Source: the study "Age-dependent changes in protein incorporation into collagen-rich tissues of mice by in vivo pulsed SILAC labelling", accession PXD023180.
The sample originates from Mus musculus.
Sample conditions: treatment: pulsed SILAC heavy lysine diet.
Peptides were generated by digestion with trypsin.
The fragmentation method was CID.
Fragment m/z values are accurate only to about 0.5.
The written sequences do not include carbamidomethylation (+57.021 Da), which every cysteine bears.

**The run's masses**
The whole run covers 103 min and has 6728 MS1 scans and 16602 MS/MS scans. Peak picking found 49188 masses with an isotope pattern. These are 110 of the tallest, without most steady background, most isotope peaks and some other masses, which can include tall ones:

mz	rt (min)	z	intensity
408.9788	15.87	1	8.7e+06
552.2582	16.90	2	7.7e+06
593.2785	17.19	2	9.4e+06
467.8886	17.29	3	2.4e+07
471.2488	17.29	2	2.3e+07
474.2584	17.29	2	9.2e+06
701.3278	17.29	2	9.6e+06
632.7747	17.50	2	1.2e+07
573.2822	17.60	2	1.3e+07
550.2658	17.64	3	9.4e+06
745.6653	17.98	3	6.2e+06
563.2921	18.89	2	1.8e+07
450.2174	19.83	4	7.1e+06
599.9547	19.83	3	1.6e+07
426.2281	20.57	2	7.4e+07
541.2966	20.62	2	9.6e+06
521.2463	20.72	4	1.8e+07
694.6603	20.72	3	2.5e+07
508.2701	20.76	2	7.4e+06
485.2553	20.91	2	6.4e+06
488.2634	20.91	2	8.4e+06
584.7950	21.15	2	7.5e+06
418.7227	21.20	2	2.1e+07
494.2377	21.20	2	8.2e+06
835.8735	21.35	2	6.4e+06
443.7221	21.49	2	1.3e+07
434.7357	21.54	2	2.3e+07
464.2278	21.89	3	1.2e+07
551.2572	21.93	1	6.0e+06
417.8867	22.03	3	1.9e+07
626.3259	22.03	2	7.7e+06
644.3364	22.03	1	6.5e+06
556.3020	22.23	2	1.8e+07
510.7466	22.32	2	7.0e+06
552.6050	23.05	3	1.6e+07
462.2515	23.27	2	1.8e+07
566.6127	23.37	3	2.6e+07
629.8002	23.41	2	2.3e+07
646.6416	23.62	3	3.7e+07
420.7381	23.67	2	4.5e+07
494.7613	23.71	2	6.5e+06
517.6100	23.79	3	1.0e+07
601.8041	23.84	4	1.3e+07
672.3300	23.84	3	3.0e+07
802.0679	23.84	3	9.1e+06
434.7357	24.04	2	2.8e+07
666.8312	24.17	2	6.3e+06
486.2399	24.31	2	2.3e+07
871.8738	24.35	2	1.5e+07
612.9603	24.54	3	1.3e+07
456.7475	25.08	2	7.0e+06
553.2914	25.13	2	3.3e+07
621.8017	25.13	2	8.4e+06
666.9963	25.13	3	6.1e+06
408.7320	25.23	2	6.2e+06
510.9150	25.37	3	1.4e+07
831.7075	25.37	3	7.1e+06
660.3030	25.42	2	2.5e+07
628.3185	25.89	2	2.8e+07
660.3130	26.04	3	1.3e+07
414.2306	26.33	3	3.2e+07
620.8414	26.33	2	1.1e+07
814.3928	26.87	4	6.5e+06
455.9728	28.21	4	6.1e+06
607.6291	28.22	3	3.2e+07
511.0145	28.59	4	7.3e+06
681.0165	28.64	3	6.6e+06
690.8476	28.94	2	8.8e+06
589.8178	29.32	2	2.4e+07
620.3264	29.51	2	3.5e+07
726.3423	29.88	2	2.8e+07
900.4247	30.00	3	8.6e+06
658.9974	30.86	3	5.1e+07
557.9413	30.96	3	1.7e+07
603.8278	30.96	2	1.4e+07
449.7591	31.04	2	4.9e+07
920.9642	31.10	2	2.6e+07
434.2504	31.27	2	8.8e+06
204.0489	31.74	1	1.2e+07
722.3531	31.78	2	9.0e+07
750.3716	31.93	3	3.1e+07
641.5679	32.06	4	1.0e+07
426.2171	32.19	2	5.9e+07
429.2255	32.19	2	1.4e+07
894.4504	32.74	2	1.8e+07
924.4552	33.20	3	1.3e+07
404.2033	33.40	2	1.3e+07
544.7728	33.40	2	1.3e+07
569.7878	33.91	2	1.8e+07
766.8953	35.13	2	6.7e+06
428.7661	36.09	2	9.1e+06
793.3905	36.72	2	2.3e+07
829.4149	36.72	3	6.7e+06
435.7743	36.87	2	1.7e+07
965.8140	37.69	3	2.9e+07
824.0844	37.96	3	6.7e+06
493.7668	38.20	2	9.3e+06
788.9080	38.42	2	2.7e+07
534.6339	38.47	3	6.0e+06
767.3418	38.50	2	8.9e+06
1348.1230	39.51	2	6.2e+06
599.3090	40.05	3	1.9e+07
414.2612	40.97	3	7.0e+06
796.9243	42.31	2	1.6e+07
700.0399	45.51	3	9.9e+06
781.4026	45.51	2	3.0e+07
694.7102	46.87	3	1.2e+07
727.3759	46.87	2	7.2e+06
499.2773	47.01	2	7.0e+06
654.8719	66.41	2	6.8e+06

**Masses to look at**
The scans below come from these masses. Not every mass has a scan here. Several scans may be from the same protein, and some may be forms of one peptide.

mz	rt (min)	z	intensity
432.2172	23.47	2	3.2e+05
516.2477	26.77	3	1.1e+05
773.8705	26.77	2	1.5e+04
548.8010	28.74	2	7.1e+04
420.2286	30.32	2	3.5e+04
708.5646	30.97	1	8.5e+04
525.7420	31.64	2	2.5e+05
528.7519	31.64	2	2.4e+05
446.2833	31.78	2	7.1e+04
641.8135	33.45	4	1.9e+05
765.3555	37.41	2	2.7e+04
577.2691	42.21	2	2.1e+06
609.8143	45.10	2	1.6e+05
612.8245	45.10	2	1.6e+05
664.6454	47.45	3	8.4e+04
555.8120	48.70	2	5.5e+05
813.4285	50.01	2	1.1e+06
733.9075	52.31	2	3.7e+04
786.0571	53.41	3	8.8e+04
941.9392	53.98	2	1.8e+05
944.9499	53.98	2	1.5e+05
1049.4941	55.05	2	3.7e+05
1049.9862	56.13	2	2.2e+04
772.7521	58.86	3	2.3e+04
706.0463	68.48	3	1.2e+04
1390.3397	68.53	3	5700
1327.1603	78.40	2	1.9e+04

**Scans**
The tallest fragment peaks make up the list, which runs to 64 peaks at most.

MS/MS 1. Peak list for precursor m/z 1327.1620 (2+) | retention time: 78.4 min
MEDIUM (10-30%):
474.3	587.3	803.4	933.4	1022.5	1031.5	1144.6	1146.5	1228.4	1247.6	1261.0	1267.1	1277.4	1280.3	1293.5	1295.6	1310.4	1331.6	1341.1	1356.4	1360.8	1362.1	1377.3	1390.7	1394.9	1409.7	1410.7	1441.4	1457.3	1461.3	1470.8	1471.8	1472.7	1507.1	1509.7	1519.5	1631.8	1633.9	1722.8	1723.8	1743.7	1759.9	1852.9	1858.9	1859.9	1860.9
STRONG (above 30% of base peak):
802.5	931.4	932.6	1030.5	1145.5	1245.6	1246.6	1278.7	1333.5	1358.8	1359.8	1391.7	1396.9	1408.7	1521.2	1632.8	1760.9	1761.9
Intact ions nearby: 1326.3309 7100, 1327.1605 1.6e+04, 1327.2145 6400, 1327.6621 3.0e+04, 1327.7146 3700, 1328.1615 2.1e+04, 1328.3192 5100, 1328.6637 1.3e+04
Sequences that fit:
- YSSQLSQVQ(deam)CLITNVESQLGEIR | more likely than not
- YSSQLSQ(deam)VQCLITNVESQLGEIR | less likely
- YSSQ(deam)LSQVQCLITNVESQLGEIR | less likely
Positional isomers that this scan does not fully resolve.
Peaks accounted for (best match): 474.3 y4, 587.3 y5, 802.5 y7, 931.4 y8, 932.6 y8 13C, 1022.5 b9, 1030.5 y9, 1144.6 y10, 1245.6 y11, 1246.6 y11 13C, 1295.6 b11, 1358.8 y12, 1359.8 y12 13C, 1390.7 b12-H2O, 1408.7 b12, 1409.7 b12 13C, 1471.8 y13, 1509.7 b13, 1631.8 y14, 1722.8 b15, 1723.8 b15 13C, 1760.9 y15, 1761.9 y15 13C, 1859.9 y16, 1860.9 y16 13C

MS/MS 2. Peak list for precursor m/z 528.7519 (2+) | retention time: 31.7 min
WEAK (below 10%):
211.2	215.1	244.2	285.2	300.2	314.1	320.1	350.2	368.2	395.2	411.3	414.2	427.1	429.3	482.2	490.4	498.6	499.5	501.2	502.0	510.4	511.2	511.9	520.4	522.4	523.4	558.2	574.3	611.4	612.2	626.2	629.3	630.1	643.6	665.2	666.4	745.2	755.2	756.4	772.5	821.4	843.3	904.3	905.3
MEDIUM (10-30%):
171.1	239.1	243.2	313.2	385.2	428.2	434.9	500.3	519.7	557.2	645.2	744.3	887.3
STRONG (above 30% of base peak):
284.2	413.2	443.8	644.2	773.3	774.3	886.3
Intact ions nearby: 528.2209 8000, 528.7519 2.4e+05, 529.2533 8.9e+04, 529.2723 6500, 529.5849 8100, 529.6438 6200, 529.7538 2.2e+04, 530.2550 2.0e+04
Sequences that fit:
- GLLESEDCK(+6) | almost certain
Peaks accounted for: 171.1 b2, 284.2 b3, 313.2 y2, 385.2 a4, 395.2 b4-H2O, 413.2 b4, 414.2 b4 13C, 428.2 y3, 429.3 y3 13C, 443.8 y7++, 482.2 b5-H2O, 500.3 b5, 501.2 b5 13C, 519.7 prec-H2O++, 557.2 y4, 558.2 y4 13C, 611.4 b6-H2O, 626.2 y5-H2O, 629.3 b6, 630.1 b6 13C, 644.2 y5, 645.2 y5 13C, 744.3 b7, 745.2 b7 13C, 755.2 y6-H2O, 756.4 y6-H2O 13C, 773.3 y6, 774.3 y6 13C, 886.3 y7, 887.3 y7 13C, 904.3 b8, 905.3 b8 13C

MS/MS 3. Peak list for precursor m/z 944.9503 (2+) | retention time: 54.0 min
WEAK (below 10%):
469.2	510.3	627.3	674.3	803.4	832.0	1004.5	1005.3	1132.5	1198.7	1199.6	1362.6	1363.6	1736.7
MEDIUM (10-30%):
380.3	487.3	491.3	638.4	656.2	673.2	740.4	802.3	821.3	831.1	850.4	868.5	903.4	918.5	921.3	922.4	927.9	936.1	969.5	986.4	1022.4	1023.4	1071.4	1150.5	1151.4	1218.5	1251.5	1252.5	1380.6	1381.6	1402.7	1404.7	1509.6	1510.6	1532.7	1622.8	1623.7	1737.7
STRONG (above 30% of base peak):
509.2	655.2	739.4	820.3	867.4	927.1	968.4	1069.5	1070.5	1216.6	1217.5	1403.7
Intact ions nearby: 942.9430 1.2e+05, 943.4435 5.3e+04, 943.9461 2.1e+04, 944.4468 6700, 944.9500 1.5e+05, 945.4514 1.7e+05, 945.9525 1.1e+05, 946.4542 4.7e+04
Sequences that fit:
- EVEEWFTTQTEELNK(+6) | almost certain
Peaks accounted for: 380.3 y3, 469.2 b4-H2O, 487.3 b4, 491.3 y4-H2O, 509.2 y4, 510.3 y4 13C, 638.4 y5, 655.2 b5-H2O, 656.2 b5-H2O 13C, 673.2 b5, 674.3 b5 13C, 739.4 y6, 740.4 y6 13C, 802.3 b6-H2O, 803.4 b6-H2O 13C, 820.3 b6, 821.3 b6 13C, 831.1 y13++, 850.4 y7-NH3, 867.4 y7, 868.5 y7 13C, 903.4 b7-H2O, 921.3 b7, 936.1 prec-H2O++, 968.4 y8, 969.5 y8 13C, 1004.5 b8-H2O, 1022.4 b8, 1023.4 b8 13C, 1069.5 y9, 1070.5 y9 13C, 1132.5 b9-H2O, 1150.5 b9, 1216.6 y10, 1217.5 y10 13C, 1251.5 b10, 1362.6 b11-H2O, 1380.6 b11, 1381.6 b11 13C, 1402.7 y11, 1509.6 b12, 1622.8 b13, 1736.7 b14

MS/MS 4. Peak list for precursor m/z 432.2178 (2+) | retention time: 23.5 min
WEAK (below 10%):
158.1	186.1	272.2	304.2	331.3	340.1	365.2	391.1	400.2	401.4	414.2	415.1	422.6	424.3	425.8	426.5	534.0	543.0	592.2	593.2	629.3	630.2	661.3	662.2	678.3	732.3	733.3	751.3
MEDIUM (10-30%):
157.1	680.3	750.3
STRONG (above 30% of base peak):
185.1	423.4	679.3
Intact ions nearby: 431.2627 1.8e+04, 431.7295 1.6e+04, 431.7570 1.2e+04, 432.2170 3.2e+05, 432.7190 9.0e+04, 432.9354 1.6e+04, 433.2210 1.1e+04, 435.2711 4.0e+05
Sequences that fit:
- LASYM(ox)EK(+6) | highly likely
Peaks accounted for: 157.1 a2, 185.1 b2, 272.2 b3, 331.3 y5-H2O++, 423.4 prec-H2O++, 592.2 y4, 593.2 y4 13C, 661.3 y5-H2O, 679.3 y5, 680.3 y5 13C, 750.3 y6, 751.3 y6 13C

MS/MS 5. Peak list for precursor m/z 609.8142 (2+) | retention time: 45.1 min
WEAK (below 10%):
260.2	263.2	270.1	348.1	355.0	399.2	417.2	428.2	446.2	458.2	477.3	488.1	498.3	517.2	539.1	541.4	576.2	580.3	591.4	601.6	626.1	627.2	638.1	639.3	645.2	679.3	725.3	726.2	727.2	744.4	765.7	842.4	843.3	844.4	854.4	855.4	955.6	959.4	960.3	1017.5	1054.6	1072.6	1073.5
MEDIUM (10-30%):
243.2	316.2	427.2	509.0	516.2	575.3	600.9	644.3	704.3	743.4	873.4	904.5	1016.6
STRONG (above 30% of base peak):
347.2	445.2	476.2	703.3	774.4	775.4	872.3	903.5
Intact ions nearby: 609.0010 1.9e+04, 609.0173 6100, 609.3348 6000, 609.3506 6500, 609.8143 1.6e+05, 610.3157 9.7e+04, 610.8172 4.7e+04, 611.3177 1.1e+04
Sequences that fit:
- SDLEAQVESLK | almost certain
Peaks accounted for: 243.2 y2-NH3, 260.2 y2, 316.2 b3, 347.2 y3, 417.2 a4, 427.2 b4-H2O, 445.2 b4, 446.2 b4 13C, 458.2 y4-H2O, 476.2 y4, 477.3 y4 13C, 498.3 b5-H2O, 509.0 y9++, 516.2 b5, 517.2 b5 13C, 575.3 y5, 576.2 y5 13C, 600.9 prec-H2O++, 644.3 b6, 645.2 b6 13C, 703.3 y6, 704.3 y6 13C, 725.3 b7-H2O, 743.4 b7, 744.4 b7 13C, 774.4 y7, 775.4 y7 13C, 854.4 b8-H2O, 872.3 b8, 873.4 b8 13C, 903.5 y8, 904.5 y8 13C, 959.4 b9, 1016.6 y9, 1017.5 y9 13C, 1054.6 b10-H2O, 1072.6 b10, 1073.5 b10 13C

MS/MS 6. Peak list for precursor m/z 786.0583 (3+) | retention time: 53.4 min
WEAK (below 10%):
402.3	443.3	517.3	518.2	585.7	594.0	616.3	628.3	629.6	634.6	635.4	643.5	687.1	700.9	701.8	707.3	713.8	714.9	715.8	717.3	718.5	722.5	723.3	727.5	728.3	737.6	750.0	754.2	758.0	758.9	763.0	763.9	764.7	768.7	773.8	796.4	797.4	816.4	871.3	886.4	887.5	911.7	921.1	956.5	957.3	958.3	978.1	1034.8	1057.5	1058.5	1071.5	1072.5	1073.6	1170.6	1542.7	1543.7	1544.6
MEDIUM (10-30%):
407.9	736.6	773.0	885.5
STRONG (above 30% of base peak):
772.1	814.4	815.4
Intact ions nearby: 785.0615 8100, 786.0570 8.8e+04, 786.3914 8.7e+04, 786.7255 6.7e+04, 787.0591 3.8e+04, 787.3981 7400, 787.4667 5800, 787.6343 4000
Sequences that fit:
- CQLGDRLN(deam)VEVDAAPTVDLNR | more likely than not
- CQ(deam)LGDRLNVEVDAAPTVDLNR | less likely
Positional isomers that this scan does not fully resolve.
Peaks accounted for (best match): 407.9 y7++, 443.3 y8++, 517.3 y4, 518.2 y4 13C, 594.0 b10++, 616.3 y5, 643.5 b11++, 700.9 b12++, 717.3 y6, 718.5 y6 13C, 727.5 b13-H2O++, 736.6 b13++, 763.0 b14-H2O++, 772.1 b14++, 796.4 y7-H2O, 797.4 y7-NH3, 814.4 y7, 815.4 y7 13C, 885.5 y8, 886.4 y8 13C, 956.5 y9, 957.3 y9 13C, 1057.5 b9, 1058.5 b9 13C, 1071.5 y10, 1072.5 y10 13C, 1170.6 y11, 1542.7 b14, 1543.7 b14 13C

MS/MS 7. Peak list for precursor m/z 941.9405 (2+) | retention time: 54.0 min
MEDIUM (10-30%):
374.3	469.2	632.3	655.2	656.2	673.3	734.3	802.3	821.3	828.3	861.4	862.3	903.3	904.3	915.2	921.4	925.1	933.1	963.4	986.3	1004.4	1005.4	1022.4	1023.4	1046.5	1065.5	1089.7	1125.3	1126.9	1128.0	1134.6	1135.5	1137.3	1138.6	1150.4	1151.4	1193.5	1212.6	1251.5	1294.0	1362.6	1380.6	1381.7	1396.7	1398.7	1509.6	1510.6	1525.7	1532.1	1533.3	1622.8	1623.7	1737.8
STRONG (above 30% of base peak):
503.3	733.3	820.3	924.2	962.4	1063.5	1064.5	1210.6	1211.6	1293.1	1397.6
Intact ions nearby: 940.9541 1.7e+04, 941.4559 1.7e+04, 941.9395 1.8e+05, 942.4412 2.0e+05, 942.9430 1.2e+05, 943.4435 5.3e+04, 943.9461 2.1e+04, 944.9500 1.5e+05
Relative to scan 3, the neutral mass is about 6.02 Da lighter. Shared peaks include that scan's b6, b7, b8, b9, b10, b11, b12 and b13. Moved by the same mass: scan 3's y3 to 374.3, y4 to 503.3, y5 to 632.3, y6 to 733.3, y7 to 861.4.
Sequences that fit:
- EVEEWFTTQTEELNK | almost certain
Peaks accounted for: 374.3 y3, 469.2 b4-H2O, 503.3 y4, 632.3 y5, 655.2 b5-H2O, 673.3 b5, 733.3 y6, 734.3 y6 13C, 802.3 b6-H2O, 820.3 b6, 821.3 b6 13C, 861.4 y7, 862.3 y7 13C, 903.3 b7-H2O, 904.3 b7-H2O 13C, 921.4 b7, 933.1 prec-H2O++, 962.4 y8, 963.4 y8 13C, 1004.4 b8-H2O, 1022.4 b8, 1046.5 y9-NH3, 1063.5 y9, 1064.5 y9 13C, 1150.4 b9, 1151.4 b9 13C, 1210.6 y10, 1211.6 y10 13C, 1251.5 b10, 1362.6 b11-H2O, 1380.6 b11, 1381.7 b11 13C, 1396.7 y11, 1509.6 b12, 1510.6 b12 13C, 1525.7 y12, 1622.8 b13, 1623.7 b13 13C

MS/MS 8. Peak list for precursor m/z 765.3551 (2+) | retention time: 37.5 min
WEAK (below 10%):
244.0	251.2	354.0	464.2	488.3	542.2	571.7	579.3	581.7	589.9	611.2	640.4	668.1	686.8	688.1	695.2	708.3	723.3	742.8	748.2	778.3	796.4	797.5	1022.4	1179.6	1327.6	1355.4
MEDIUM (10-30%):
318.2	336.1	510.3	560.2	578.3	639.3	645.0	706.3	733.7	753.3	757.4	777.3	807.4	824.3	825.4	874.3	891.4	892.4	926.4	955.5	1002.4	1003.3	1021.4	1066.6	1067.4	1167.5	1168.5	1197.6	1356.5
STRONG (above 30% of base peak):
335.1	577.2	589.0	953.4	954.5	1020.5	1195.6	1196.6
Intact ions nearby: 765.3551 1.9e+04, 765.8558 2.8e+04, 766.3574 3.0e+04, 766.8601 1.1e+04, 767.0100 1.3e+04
Sequences that fit:
- (pyro)-QLERENAELECR | almost certain
Peaks accounted for: 318.2 y2-NH3, 335.1 y2, 464.2 y3, 510.3 b4, 560.2 y4-NH3, 577.2 y4, 578.3 y4 13C, 589.0 y9++, 611.2 a5, 639.3 b5, 706.3 y5, 753.3 b6, 777.3 y6, 778.3 y6 13C, 796.4 a7, 807.4 b7-NH3, 824.3 b7, 874.3 y7-NH3, 891.4 y7, 953.4 b8, 954.5 b8 13C, 1002.4 y8-H2O, 1020.5 y8, 1021.4 y8 13C, 1066.6 b9, 1067.4 b9 13C, 1167.5 a10, 1195.6 b10, 1327.6 a11, 1355.4 b11

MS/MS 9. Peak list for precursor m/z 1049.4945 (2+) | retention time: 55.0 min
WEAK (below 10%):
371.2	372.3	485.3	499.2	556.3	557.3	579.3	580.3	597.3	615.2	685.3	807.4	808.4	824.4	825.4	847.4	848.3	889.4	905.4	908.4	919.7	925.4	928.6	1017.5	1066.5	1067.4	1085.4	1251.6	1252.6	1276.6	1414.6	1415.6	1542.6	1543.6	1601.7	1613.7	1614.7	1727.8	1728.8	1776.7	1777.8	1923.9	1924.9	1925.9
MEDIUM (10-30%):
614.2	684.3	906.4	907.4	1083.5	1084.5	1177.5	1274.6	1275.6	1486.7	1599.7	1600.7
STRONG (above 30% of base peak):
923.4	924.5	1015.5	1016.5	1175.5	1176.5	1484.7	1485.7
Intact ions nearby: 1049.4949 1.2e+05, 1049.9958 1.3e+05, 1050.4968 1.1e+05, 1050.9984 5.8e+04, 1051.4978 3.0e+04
Sequences that fit:
- NQQQDPLVCPAYQAYFR | almost certain
Peaks accounted for: 371.2 b3, 485.3 y3, 499.2 b4, 556.3 y4, 557.3 y4 13C, 597.3 b5-NH3, 614.2 b5, 615.2 b5 13C, 684.3 y5, 685.3 y5 13C, 807.4 b7-NH3, 808.4 b7-NH3 13C, 824.4 b7, 825.4 b7 13C, 847.4 y6, 848.3 y6 13C, 905.4 b8-H2O, 906.4 b8-NH3, 907.4 b8-NH3 13C, 923.4 b8, 924.5 b8 13C, 928.6 y15++, 1015.5 y8, 1016.5 y8 13C, 1066.5 b9-NH3, 1067.4 b9-NH3 13C, 1083.5 b9, 1084.5 b9 13C, 1175.5 y9, 1176.5 y9 13C, 1251.6 b11, 1252.6 b11 13C, 1274.6 y10, 1275.6 y10 13C, 1414.6 b12, 1415.6 b12 13C, 1484.7 y12, 1485.7 y12 13C, 1542.6 b13, 1543.6 b13 13C, 1599.7 y13, 1600.7 y13 13C, 1613.7 b14, 1614.7 b14 13C, 1727.8 y14, 1728.8 y14 13C, 1776.7 b15, 1777.8 b15 13C, 1923.9 b16

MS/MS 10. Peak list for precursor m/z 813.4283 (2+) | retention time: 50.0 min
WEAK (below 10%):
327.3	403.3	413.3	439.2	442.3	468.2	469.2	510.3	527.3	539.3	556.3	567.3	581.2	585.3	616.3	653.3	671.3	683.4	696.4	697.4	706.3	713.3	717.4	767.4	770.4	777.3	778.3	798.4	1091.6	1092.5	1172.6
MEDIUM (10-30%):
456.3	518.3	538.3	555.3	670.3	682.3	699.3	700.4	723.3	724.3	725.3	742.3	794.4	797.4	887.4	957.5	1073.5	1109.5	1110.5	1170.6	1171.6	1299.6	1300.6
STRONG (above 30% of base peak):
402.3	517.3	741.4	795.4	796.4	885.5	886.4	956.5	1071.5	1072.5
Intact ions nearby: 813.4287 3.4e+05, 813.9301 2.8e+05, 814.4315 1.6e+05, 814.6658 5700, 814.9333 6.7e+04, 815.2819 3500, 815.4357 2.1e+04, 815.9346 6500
Sequences that fit:
- LNVEVDAAPTVDLNR | almost certain
Peaks accounted for: 327.3 b3, 402.3 y3, 403.3 y3 13C, 439.2 b4-NH3, 456.3 b4, 517.3 y4, 518.3 y4 13C, 527.3 a5, 538.3 b5-NH3, 539.3 b5-NH3 13C, 555.3 b5, 556.3 b5 13C, 616.3 y5, 653.3 b6-NH3, 670.3 b6, 671.3 b6 13C, 699.3 y6-H2O, 713.3 a7, 717.4 y6, 723.3 b7-H2O, 724.3 b7-NH3, 725.3 b7-NH3 13C, 741.4 b7, 742.3 b7 13C, 794.4 b8-H2O, 795.4 b8-NH3, 885.5 y8, 886.4 y8 13C, 956.5 y9, 957.5 y9 13C, 1071.5 y10, 1072.5 y10 13C, 1091.6 b11-H2O, 1092.5 b11-NH3, 1109.5 b11, 1170.6 y11, 1171.6 y11 13C, 1299.6 y12, 1300.6 y12 13C

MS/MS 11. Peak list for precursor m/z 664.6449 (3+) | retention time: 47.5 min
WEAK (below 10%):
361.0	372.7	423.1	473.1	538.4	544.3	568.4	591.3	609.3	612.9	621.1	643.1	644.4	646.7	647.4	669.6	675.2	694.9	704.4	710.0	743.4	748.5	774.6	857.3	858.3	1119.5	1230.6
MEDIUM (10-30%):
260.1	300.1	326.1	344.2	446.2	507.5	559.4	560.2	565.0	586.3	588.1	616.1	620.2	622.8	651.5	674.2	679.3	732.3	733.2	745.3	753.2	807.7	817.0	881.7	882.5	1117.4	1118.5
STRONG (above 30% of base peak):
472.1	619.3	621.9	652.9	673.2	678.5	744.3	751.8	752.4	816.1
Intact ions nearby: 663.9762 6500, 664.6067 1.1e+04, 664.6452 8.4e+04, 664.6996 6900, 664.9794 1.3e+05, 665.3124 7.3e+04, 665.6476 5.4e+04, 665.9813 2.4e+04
Sequences that fit:
- ETMQFLNDRLASYM(ox)EK | almost certain
Peaks accounted for: 344.2 b3-H2O, 372.7 y6++, 423.1 y3, 472.1 b4-H2O, 473.1 b4-H2O 13C, 507.5 y8++, 559.4 b9-H2O++, 565.0 y9++, 586.3 y4, 588.1 y14+++, 609.3 a5, 612.9 y10-H2O++, 619.3 b5-H2O, 620.2 b5-H2O 13C, 621.9 y10++ or y15+++, 651.5 b11-H2O++, 669.6 y11-H2O++, 673.2 y5, 674.2 y5 13C, 678.5 y11++, 694.9 b12-H2O++, 732.3 b6-H2O, 733.2 b6-H2O 13C, 744.3 y6, 745.3 y6 13C, 751.8 y12++, 816.1 y13++, 857.3 y7, 858.3 y7 13C, 881.7 y14++, 1117.4 b9-H2O, 1118.5 b9-H2O 13C, 1230.6 b10-H2O

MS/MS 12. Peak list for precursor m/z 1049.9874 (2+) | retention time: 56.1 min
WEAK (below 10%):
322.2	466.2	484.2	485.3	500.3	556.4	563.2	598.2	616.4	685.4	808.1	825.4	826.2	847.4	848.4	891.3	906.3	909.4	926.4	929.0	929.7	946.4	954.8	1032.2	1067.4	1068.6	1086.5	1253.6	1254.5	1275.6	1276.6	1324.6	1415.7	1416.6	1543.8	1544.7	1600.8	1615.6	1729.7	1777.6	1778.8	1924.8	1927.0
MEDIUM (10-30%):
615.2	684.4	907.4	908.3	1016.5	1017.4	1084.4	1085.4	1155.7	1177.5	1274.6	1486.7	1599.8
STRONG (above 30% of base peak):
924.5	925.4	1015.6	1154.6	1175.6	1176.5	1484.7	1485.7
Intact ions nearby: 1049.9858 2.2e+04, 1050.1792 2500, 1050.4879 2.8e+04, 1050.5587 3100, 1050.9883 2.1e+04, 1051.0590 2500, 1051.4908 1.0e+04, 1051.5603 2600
Sequences that fit:
- NQQ(deam)QDPLVCPAYQAYFR | about even
- NQQQ(deam)DPLVCPAYQAYFR | about even
- NQ(deam)QQDPLVCPAYQAYFR | less likely
Positional isomers that this scan does not fully resolve.
Peaks accounted for (best match): 322.2 y2, 485.3 y3, 500.3 b4, 556.4 y4, 598.2 b5-NH3, 615.2 b5, 684.4 y5, 685.4 y5 13C, 825.4 b7, 826.2 b7 13C, 847.4 y6, 848.4 y6 13C, 907.4 b8-NH3, 908.3 b8-NH3 13C, 924.5 b8, 925.4 b8 13C, 929.0 y15++, 1015.6 y8, 1016.5 y8 13C, 1067.4 b9-NH3, 1068.6 b9-NH3 13C, 1084.4 b9, 1085.4 b9 13C, 1175.6 y9, 1176.5 y9 13C, 1274.6 y10, 1275.6 y10 13C, 1415.7 b12, 1416.6 b12 13C, 1484.7 y12, 1485.7 y12 13C, 1543.8 b13, 1599.8 y13, 1600.8 y13 13C, 1924.8 b16

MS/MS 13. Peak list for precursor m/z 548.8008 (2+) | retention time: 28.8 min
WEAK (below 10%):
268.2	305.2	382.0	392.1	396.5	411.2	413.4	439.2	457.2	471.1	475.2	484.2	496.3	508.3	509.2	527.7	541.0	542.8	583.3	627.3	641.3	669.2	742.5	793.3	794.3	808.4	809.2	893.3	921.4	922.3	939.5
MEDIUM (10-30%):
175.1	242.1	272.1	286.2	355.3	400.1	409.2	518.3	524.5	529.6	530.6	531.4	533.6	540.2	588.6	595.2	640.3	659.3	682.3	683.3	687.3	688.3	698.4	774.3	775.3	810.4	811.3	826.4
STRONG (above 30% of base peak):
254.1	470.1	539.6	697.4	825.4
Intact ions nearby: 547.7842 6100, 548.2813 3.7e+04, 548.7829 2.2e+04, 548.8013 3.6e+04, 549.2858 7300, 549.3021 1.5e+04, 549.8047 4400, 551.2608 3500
Sequences that fit:
- GTIQGGLDTTK(+6) | almost certain
Peaks accounted for: 254.1 y2, 272.1 b3, 355.3 y3, 382.0 b4-H2O, 400.1 b4, 413.4 y8++, 439.2 b5-H2O, 457.2 b5, 470.1 y9++ or y4, 496.3 b6-H2O, 539.6 prec-H2O++, 583.3 y5, 627.3 b7, 640.3 y6, 641.3 y6 13C, 697.4 y7, 698.4 y7 13C, 742.5 b8, 808.4 y8-NH3, 825.4 y8

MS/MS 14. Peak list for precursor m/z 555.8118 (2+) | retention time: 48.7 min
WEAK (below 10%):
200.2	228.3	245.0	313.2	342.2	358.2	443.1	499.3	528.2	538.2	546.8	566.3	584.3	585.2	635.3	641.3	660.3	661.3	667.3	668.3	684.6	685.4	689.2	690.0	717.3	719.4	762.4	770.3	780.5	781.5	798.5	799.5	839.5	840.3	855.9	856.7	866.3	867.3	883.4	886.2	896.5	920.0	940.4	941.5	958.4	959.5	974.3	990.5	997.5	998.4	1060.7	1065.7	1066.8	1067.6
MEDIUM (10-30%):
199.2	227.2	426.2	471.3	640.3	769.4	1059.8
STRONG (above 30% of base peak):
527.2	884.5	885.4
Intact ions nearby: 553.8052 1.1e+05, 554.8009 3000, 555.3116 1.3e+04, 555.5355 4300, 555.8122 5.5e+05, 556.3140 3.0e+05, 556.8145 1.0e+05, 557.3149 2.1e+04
Sequences that fit:
- ILDELTLCK(+6) | almost certain
Peaks accounted for: 199.2 a2, 227.2 b2, 313.2 y2, 342.2 b3, 426.2 y3, 471.3 b4, 499.3 y8++, 527.2 y4, 528.2 y4 13C, 546.8 prec-H2O++, 566.3 b5-H2O, 584.3 b5, 585.2 b5 13C, 640.3 y5, 641.3 y5 13C, 667.3 b6-H2O, 685.4 b6, 769.4 y6, 770.3 y6 13C, 780.5 b7-H2O, 798.5 b7, 799.5 b7 13C, 866.3 y7-H2O, 884.5 y7, 885.4 y7 13C, 940.4 b8-H2O, 941.5 b8-H2O 13C, 958.4 b8, 959.5 b8 13C, 997.5 y8, 998.4 y8 13C

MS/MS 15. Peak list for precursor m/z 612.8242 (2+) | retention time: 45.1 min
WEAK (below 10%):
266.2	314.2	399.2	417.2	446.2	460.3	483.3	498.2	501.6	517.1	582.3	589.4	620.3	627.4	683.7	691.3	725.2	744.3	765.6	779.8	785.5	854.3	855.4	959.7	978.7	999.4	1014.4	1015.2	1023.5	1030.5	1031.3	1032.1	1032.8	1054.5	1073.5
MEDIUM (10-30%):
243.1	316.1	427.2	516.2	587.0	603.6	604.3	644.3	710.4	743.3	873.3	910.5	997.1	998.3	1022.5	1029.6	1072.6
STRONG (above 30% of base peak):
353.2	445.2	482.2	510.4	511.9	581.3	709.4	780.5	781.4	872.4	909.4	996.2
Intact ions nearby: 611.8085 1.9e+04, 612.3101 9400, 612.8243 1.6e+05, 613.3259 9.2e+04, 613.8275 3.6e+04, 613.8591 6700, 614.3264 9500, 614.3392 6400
Compared with scan 5, the neutral mass is about 6.02 Da heavier. Shared peaks include that scan's b3, b4, b5, b6, b7, b8 and b10. Shifted by that mass: scan 5's y2 to 266.2, y3 to 353.2, y4 to 482.2, y5 to 581.3, y6 to 709.4.
Sequences that fit:
- SDLEAQVESLK(+6) | almost certain
Peaks accounted for: 266.2 y2, 316.1 b3, 353.2 y3, 417.2 a4, 427.2 b4-H2O, 445.2 b4, 446.2 b4 13C, 482.2 y4, 483.3 y4 13C, 498.2 b5-H2O, 511.9 y9++, 516.2 b5, 517.1 b5 13C, 581.3 y5, 582.3 y5 13C, 603.6 prec-H2O++, 644.3 b6, 691.3 y6-H2O, 709.4 y6, 710.4 y6 13C, 725.2 b7-H2O, 743.3 b7, 744.3 b7 13C, 780.5 y7, 781.4 y7 13C, 854.3 b8-H2O, 872.4 b8, 873.3 b8 13C, 909.4 y8, 910.5 y8 13C, 1022.5 y9, 1023.5 y9 13C, 1054.5 b10-H2O, 1072.6 b10, 1073.5 b10 13C

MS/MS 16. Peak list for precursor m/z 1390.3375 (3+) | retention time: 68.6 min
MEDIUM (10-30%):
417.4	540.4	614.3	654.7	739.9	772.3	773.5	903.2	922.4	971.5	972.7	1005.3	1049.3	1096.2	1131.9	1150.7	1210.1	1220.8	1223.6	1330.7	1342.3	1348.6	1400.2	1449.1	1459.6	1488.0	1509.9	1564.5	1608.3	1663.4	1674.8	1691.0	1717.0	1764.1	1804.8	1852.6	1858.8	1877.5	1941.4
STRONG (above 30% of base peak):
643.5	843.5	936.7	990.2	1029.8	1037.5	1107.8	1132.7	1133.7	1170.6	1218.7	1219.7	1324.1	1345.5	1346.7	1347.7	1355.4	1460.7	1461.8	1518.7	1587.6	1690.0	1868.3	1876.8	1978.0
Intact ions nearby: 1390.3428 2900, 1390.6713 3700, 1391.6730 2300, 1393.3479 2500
Sequences that fit:
- EVEEWFTTQTEELNKQVVSSSEQLQSCQ(deam)AEIIELR | less likely
- EVEEWFTTQTEELNKQVVSSSEQLQ(deam)SCQAEIIELR | less likely
- EVEEWFTTQTEELNKQVVSSSEQLQSCQAEIIELR via the M+1 peak | less likely
- EVEEWFTTQTEELNKQ(deam)VVSSSEQLQSCQAEIIELR | less likely
Peaks accounted for (best match): 417.4 y3, 643.5 y5, 843.5 y7, 903.2 y15++, 972.7 y8, 990.2 y17++, 1096.2 b18++, 1132.7 y9, 1133.7 y9 13C, 1150.7 b9, 1219.7 y10, 1220.8 y10 13C, 1223.6 a10, 1330.7 y23++ or y11-NH3, 1355.4 b23++, 1460.7 y12, 1764.1 b30++, 1804.8 y15, 1876.8 b32++, 1941.4 b33++

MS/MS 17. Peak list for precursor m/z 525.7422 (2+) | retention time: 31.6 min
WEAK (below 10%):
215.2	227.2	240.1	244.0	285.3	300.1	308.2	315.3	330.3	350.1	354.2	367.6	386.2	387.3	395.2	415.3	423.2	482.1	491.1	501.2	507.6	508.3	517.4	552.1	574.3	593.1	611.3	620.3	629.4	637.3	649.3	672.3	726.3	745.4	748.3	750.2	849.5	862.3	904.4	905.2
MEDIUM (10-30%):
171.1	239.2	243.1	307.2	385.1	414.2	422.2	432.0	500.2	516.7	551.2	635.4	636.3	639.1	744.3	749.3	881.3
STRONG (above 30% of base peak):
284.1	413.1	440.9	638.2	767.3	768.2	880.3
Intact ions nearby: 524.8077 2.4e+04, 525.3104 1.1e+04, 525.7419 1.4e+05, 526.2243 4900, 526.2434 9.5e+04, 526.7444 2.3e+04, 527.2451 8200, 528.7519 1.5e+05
Against scan 2, this peptide measures about 6.02 Da lighter. Shared peaks include that scan's b2, b3, b4, b5, b6, b7 and b8. Shifted by that mass: that scan's y2 to 307.2, y3 to 422.2, y4 to 551.2, y5 to 638.2, y6 to 767.3.
Sequences that fit:
- GLLESEDCK | almost certain
Peaks accounted for: 171.1 b2, 284.1 b3, 307.2 y2, 395.2 b4-H2O, 413.1 b4, 414.2 b4 13C, 422.2 y3, 423.2 y3 13C, 440.9 y7++, 482.1 b5-H2O, 500.2 b5, 501.2 b5 13C, 516.7 prec-H2O++, 551.2 y4, 552.1 y4 13C, 611.3 b6-H2O, 620.3 y5-H2O, 629.4 b6, 638.2 y5, 639.1 y5 13C, 726.3 b7-H2O, 744.3 b7, 745.4 b7 13C, 749.3 y6-H2O, 767.3 y6, 768.2 y6 13C, 862.3 y7-H2O, 880.3 y7, 881.3 y7 13C, 904.4 b8, 905.2 b8 13C

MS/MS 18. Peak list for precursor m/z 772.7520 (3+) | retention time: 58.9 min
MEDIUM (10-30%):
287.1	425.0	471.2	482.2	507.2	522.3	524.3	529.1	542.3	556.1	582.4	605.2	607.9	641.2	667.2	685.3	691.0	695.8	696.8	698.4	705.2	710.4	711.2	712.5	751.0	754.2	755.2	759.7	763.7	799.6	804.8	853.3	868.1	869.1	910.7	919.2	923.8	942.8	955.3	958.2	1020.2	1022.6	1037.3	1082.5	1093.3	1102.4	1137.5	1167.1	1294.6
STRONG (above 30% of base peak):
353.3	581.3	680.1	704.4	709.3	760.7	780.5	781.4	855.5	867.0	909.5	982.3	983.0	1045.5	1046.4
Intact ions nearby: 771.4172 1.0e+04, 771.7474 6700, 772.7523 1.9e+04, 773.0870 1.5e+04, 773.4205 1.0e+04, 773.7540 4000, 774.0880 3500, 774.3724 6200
Against scan 15, this peptide measures about 1091.60 Da heavier. Shared peaks include that scan's y3, y4, y5, y6, y7, y8 and y9.
Sequences that fit:
- ILDELTLCK(+6)SDLEAQVESLK(+6) | almost certain
Peaks accounted for: 353.3 y3, 471.2 b4, 482.2 y4, 507.2 y13+++, 581.3 y5, 582.4 y5 13C, 680.1 y12++, 685.3 b6, 704.4 b12++, 709.3 y6, 710.4 y6 13C, 751.0 y13-H2O++, 780.5 y7, 781.4 y7 13C, 867.0 y15++, 909.5 y8, 923.8 y16++, 983.0 b17++, 1022.6 y9, 1045.5 y18++, 1082.5 b19++, 1137.5 y10, 1294.6 b11

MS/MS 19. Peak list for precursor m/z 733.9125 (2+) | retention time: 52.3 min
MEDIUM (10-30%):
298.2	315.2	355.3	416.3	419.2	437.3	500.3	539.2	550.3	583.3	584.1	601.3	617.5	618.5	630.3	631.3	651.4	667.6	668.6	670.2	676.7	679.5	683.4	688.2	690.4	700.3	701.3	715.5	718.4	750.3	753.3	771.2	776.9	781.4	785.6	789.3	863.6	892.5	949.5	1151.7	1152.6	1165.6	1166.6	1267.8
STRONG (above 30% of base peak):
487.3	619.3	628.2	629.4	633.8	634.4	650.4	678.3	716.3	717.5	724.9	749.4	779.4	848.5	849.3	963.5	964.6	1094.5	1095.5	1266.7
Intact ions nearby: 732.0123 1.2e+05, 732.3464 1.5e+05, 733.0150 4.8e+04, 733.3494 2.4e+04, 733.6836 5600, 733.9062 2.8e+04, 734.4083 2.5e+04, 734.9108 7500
Sequences that fit:
- DTVTTGLTGALNVAK(+6) | about even
- DTVTTGLTGAINVAK(+6) | about even
I/L variants: identical fragment masses.
Peaks accounted for (best match): 298.2 b3-H2O, 419.2 y4-H2O, 437.3 y4, 500.3 b5-H2O, 550.3 y5, 670.2 b7-H2O, 678.3 y7, 688.2 b7, 724.9 prec-H2O++, 779.4 y8, 789.3 b8, 892.5 y9, 949.5 y10, 1151.7 y12

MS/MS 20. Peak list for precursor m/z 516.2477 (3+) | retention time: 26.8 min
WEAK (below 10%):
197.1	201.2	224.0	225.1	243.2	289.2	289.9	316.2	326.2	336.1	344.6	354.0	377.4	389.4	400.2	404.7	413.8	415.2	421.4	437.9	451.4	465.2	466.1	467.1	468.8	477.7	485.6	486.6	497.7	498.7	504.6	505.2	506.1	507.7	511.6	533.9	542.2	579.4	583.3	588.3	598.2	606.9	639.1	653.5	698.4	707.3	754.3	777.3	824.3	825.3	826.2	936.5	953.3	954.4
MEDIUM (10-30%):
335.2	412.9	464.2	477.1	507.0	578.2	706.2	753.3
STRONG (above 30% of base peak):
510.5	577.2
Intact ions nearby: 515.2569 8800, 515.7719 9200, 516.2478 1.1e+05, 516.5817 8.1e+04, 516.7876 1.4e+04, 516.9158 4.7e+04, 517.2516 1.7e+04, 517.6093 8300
Compared with scan 8, this peptide measures about 17.03 Da heavier. Recurring here: scan 8's y2, y3, y4, y5 and y6.
Sequences that fit:
- QLERENAELECR | almost certain
Peaks accounted for: 225.1 b2-NH3, 335.2 y2, 354.0 y5++ or b3-NH3, 389.4 y6++, 421.4 b7++, 464.2 y3, 465.2 y3 13C, 477.1 b8-H2O++ or b8-NH3++, 542.2 b9++, 577.2 y4, 578.2 y4 13C, 653.5 y10++, 706.2 y5, 707.3 y5 13C, 753.3 b6-NH3, 754.3 b6-NH3 13C, 777.3 y6, 953.3 b8-NH3, 954.4 b8-NH3 13C

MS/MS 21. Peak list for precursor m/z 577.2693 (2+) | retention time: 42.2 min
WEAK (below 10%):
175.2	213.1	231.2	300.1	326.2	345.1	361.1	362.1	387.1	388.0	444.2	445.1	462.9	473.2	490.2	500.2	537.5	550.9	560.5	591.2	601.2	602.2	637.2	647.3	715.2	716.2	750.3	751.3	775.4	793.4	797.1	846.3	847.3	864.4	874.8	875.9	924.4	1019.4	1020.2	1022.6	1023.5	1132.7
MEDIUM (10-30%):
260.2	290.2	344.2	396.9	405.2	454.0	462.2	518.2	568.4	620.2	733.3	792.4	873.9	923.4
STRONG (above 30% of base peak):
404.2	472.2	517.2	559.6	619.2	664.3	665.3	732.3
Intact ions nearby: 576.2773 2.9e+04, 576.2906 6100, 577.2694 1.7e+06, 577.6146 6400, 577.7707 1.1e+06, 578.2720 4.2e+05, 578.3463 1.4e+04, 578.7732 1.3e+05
Sequences that fit:
- ETMQFLNDR | almost certain
Peaks accounted for: 175.2 y1, 213.1 b2-H2O, 231.2 b2, 290.2 y2, 344.2 b3-H2O, 362.1 b3, 387.1 y3-NH3, 396.9 y6++, 404.2 y3, 405.2 y3 13C, 462.2 y7++ or a4, 472.2 b4-H2O, 490.2 b4, 500.2 y4-NH3, 517.2 y4, 518.2 y4 13C, 568.4 prec-H2O++, 619.2 b5-H2O, 637.2 b5, 647.3 y5-NH3, 664.3 y5, 665.3 y5 13C, 732.3 b6-H2O, 750.3 b6, 751.3 b6 13C, 775.4 y6-NH3, 792.4 y6, 793.4 y6 13C, 846.3 b7-H2O, 864.4 b7, 923.4 y7, 924.4 y7 13C

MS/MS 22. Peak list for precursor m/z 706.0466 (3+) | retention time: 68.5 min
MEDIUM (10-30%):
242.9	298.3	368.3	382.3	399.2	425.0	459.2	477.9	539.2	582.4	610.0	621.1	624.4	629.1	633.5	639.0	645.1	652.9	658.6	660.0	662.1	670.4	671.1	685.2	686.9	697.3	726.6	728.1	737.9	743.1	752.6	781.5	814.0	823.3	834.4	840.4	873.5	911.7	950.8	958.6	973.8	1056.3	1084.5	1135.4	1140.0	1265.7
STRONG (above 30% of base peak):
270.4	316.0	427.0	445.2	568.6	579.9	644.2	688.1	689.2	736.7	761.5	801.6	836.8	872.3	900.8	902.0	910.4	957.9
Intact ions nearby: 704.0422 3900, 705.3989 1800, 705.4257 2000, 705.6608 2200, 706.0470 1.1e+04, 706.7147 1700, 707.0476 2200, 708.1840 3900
Relative to scan 15, the neutral mass is about 891.48 Da heavier. Shared peaks include that scan's b3, b4, b6 and b8. Moved by the same mass, divided by the ion's charge: that scan's y9++ to 957.9 (y16++ here).
Sequences that fit:
- SDLEAQVESLK(+6)EELLCLK(+6) | more likely than not
- SDLEAQVESLK(+6)EELICLK(+6) | less likely
I/L variants: identical fragment masses.
Peaks accounted for (best match): 316.0 b3, 445.2 b4, 539.2 y4, 644.2 b6, 645.1 b6 13C, 736.7 y12++, 781.5 y6, 836.8 y14++ or b15-H2O++, 872.3 b8, 873.5 b8 13C, 900.8 y15++, 910.4 y7, 957.9 y16++

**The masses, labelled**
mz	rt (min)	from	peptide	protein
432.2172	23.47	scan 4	LASYM(ox)EK(+6)	Krt31 (or a close relative)
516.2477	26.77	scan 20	QLERENAELECR	Krt31 (or a close relative)
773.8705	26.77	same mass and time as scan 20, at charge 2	QLERENAELECR	Krt31 (or a close relative)
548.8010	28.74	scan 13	GTIQGGLDTTK(+6)	Plin4
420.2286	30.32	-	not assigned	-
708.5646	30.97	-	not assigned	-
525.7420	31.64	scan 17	GLLESEDCK	Krt31 (or a close relative)
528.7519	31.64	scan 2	GLLESEDCK(+6)	Krt31 (or a close relative)
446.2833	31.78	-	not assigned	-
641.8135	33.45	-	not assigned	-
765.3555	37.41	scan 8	(pyro)-QLERENAELECR	Krt31 (or a close relative)
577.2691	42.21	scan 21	ETMQFLNDR	Krt31 (or a close relative)
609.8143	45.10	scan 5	SDLEAQVESLK	Krt31 (or a close relative)
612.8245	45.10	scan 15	SDLEAQVESLK(+6)	Krt31 (or a close relative)
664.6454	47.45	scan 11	ETMQFLNDRLASYM(ox)EK	Krt31 (or a close relative)
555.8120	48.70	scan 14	ILDELTLCK(+6)	Krt31 (or a close relative)
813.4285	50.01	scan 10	LNVEVDAAPTVDLNR	Krt31 (or a close relative)
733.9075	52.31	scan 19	DTVTTGLTGALNVAK(+6) (I or L uncertain)	Plin4
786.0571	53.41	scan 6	CQLGDRLN(deam)VEVDAAPTVDLNR (site uncertain)	Krt31 (or a close relative)
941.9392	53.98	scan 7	EVEEWFTTQTEELNK	Krt31 (or a close relative)
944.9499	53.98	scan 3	EVEEWFTTQTEELNK(+6)	Krt31 (or a close relative)
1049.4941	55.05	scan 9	NQQQDPLVCPAYQAYFR	Krt31 (or a close relative)
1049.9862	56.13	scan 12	NQQ(deam)QDPLVCPAYQAYFR (site uncertain)	Krt31 (or a close relative)
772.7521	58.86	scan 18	ILDELTLCK(+6)SDLEAQVESLK(+6)	Krt31 (or a close relative)
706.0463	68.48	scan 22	SDLEAQVESLK(+6)EELLCLK(+6) (I or L uncertain)	Krt31 (or a close relative)
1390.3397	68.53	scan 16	EVEEWFTTQTEELNKQVVSSSEQLQSCQ(deam)AEIIELR (only a guess)	Krt31 (or a close relative), if the peptide is right
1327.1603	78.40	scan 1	YSSQLSQVQ(deam)CLITNVESQLGEIR (site uncertain)	Krt31 (or a close relative)

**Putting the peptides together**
- Scans 1, 2, 3, 4, 5, 6, 7, 8, 9, 10, 11, 12, 14, 15, 17, 18, 20, 21 and 22: 14 peptides of Keratin, type I cuticular Ha1 (Krt31, Q61765). These scans cover residues 58-73, 76-87, 92-108, 165-191, 203-223, 242-256, 307-329 and 358-366 of its 416 residues. Each could also come from a close relative. Scan 16 may belong here too.
- Scans 13 and 19: 2 peptides of Perilipin-4 (Plin4, O88492). These scans cover residues 213-223 and 660-674 of its 1403 residues.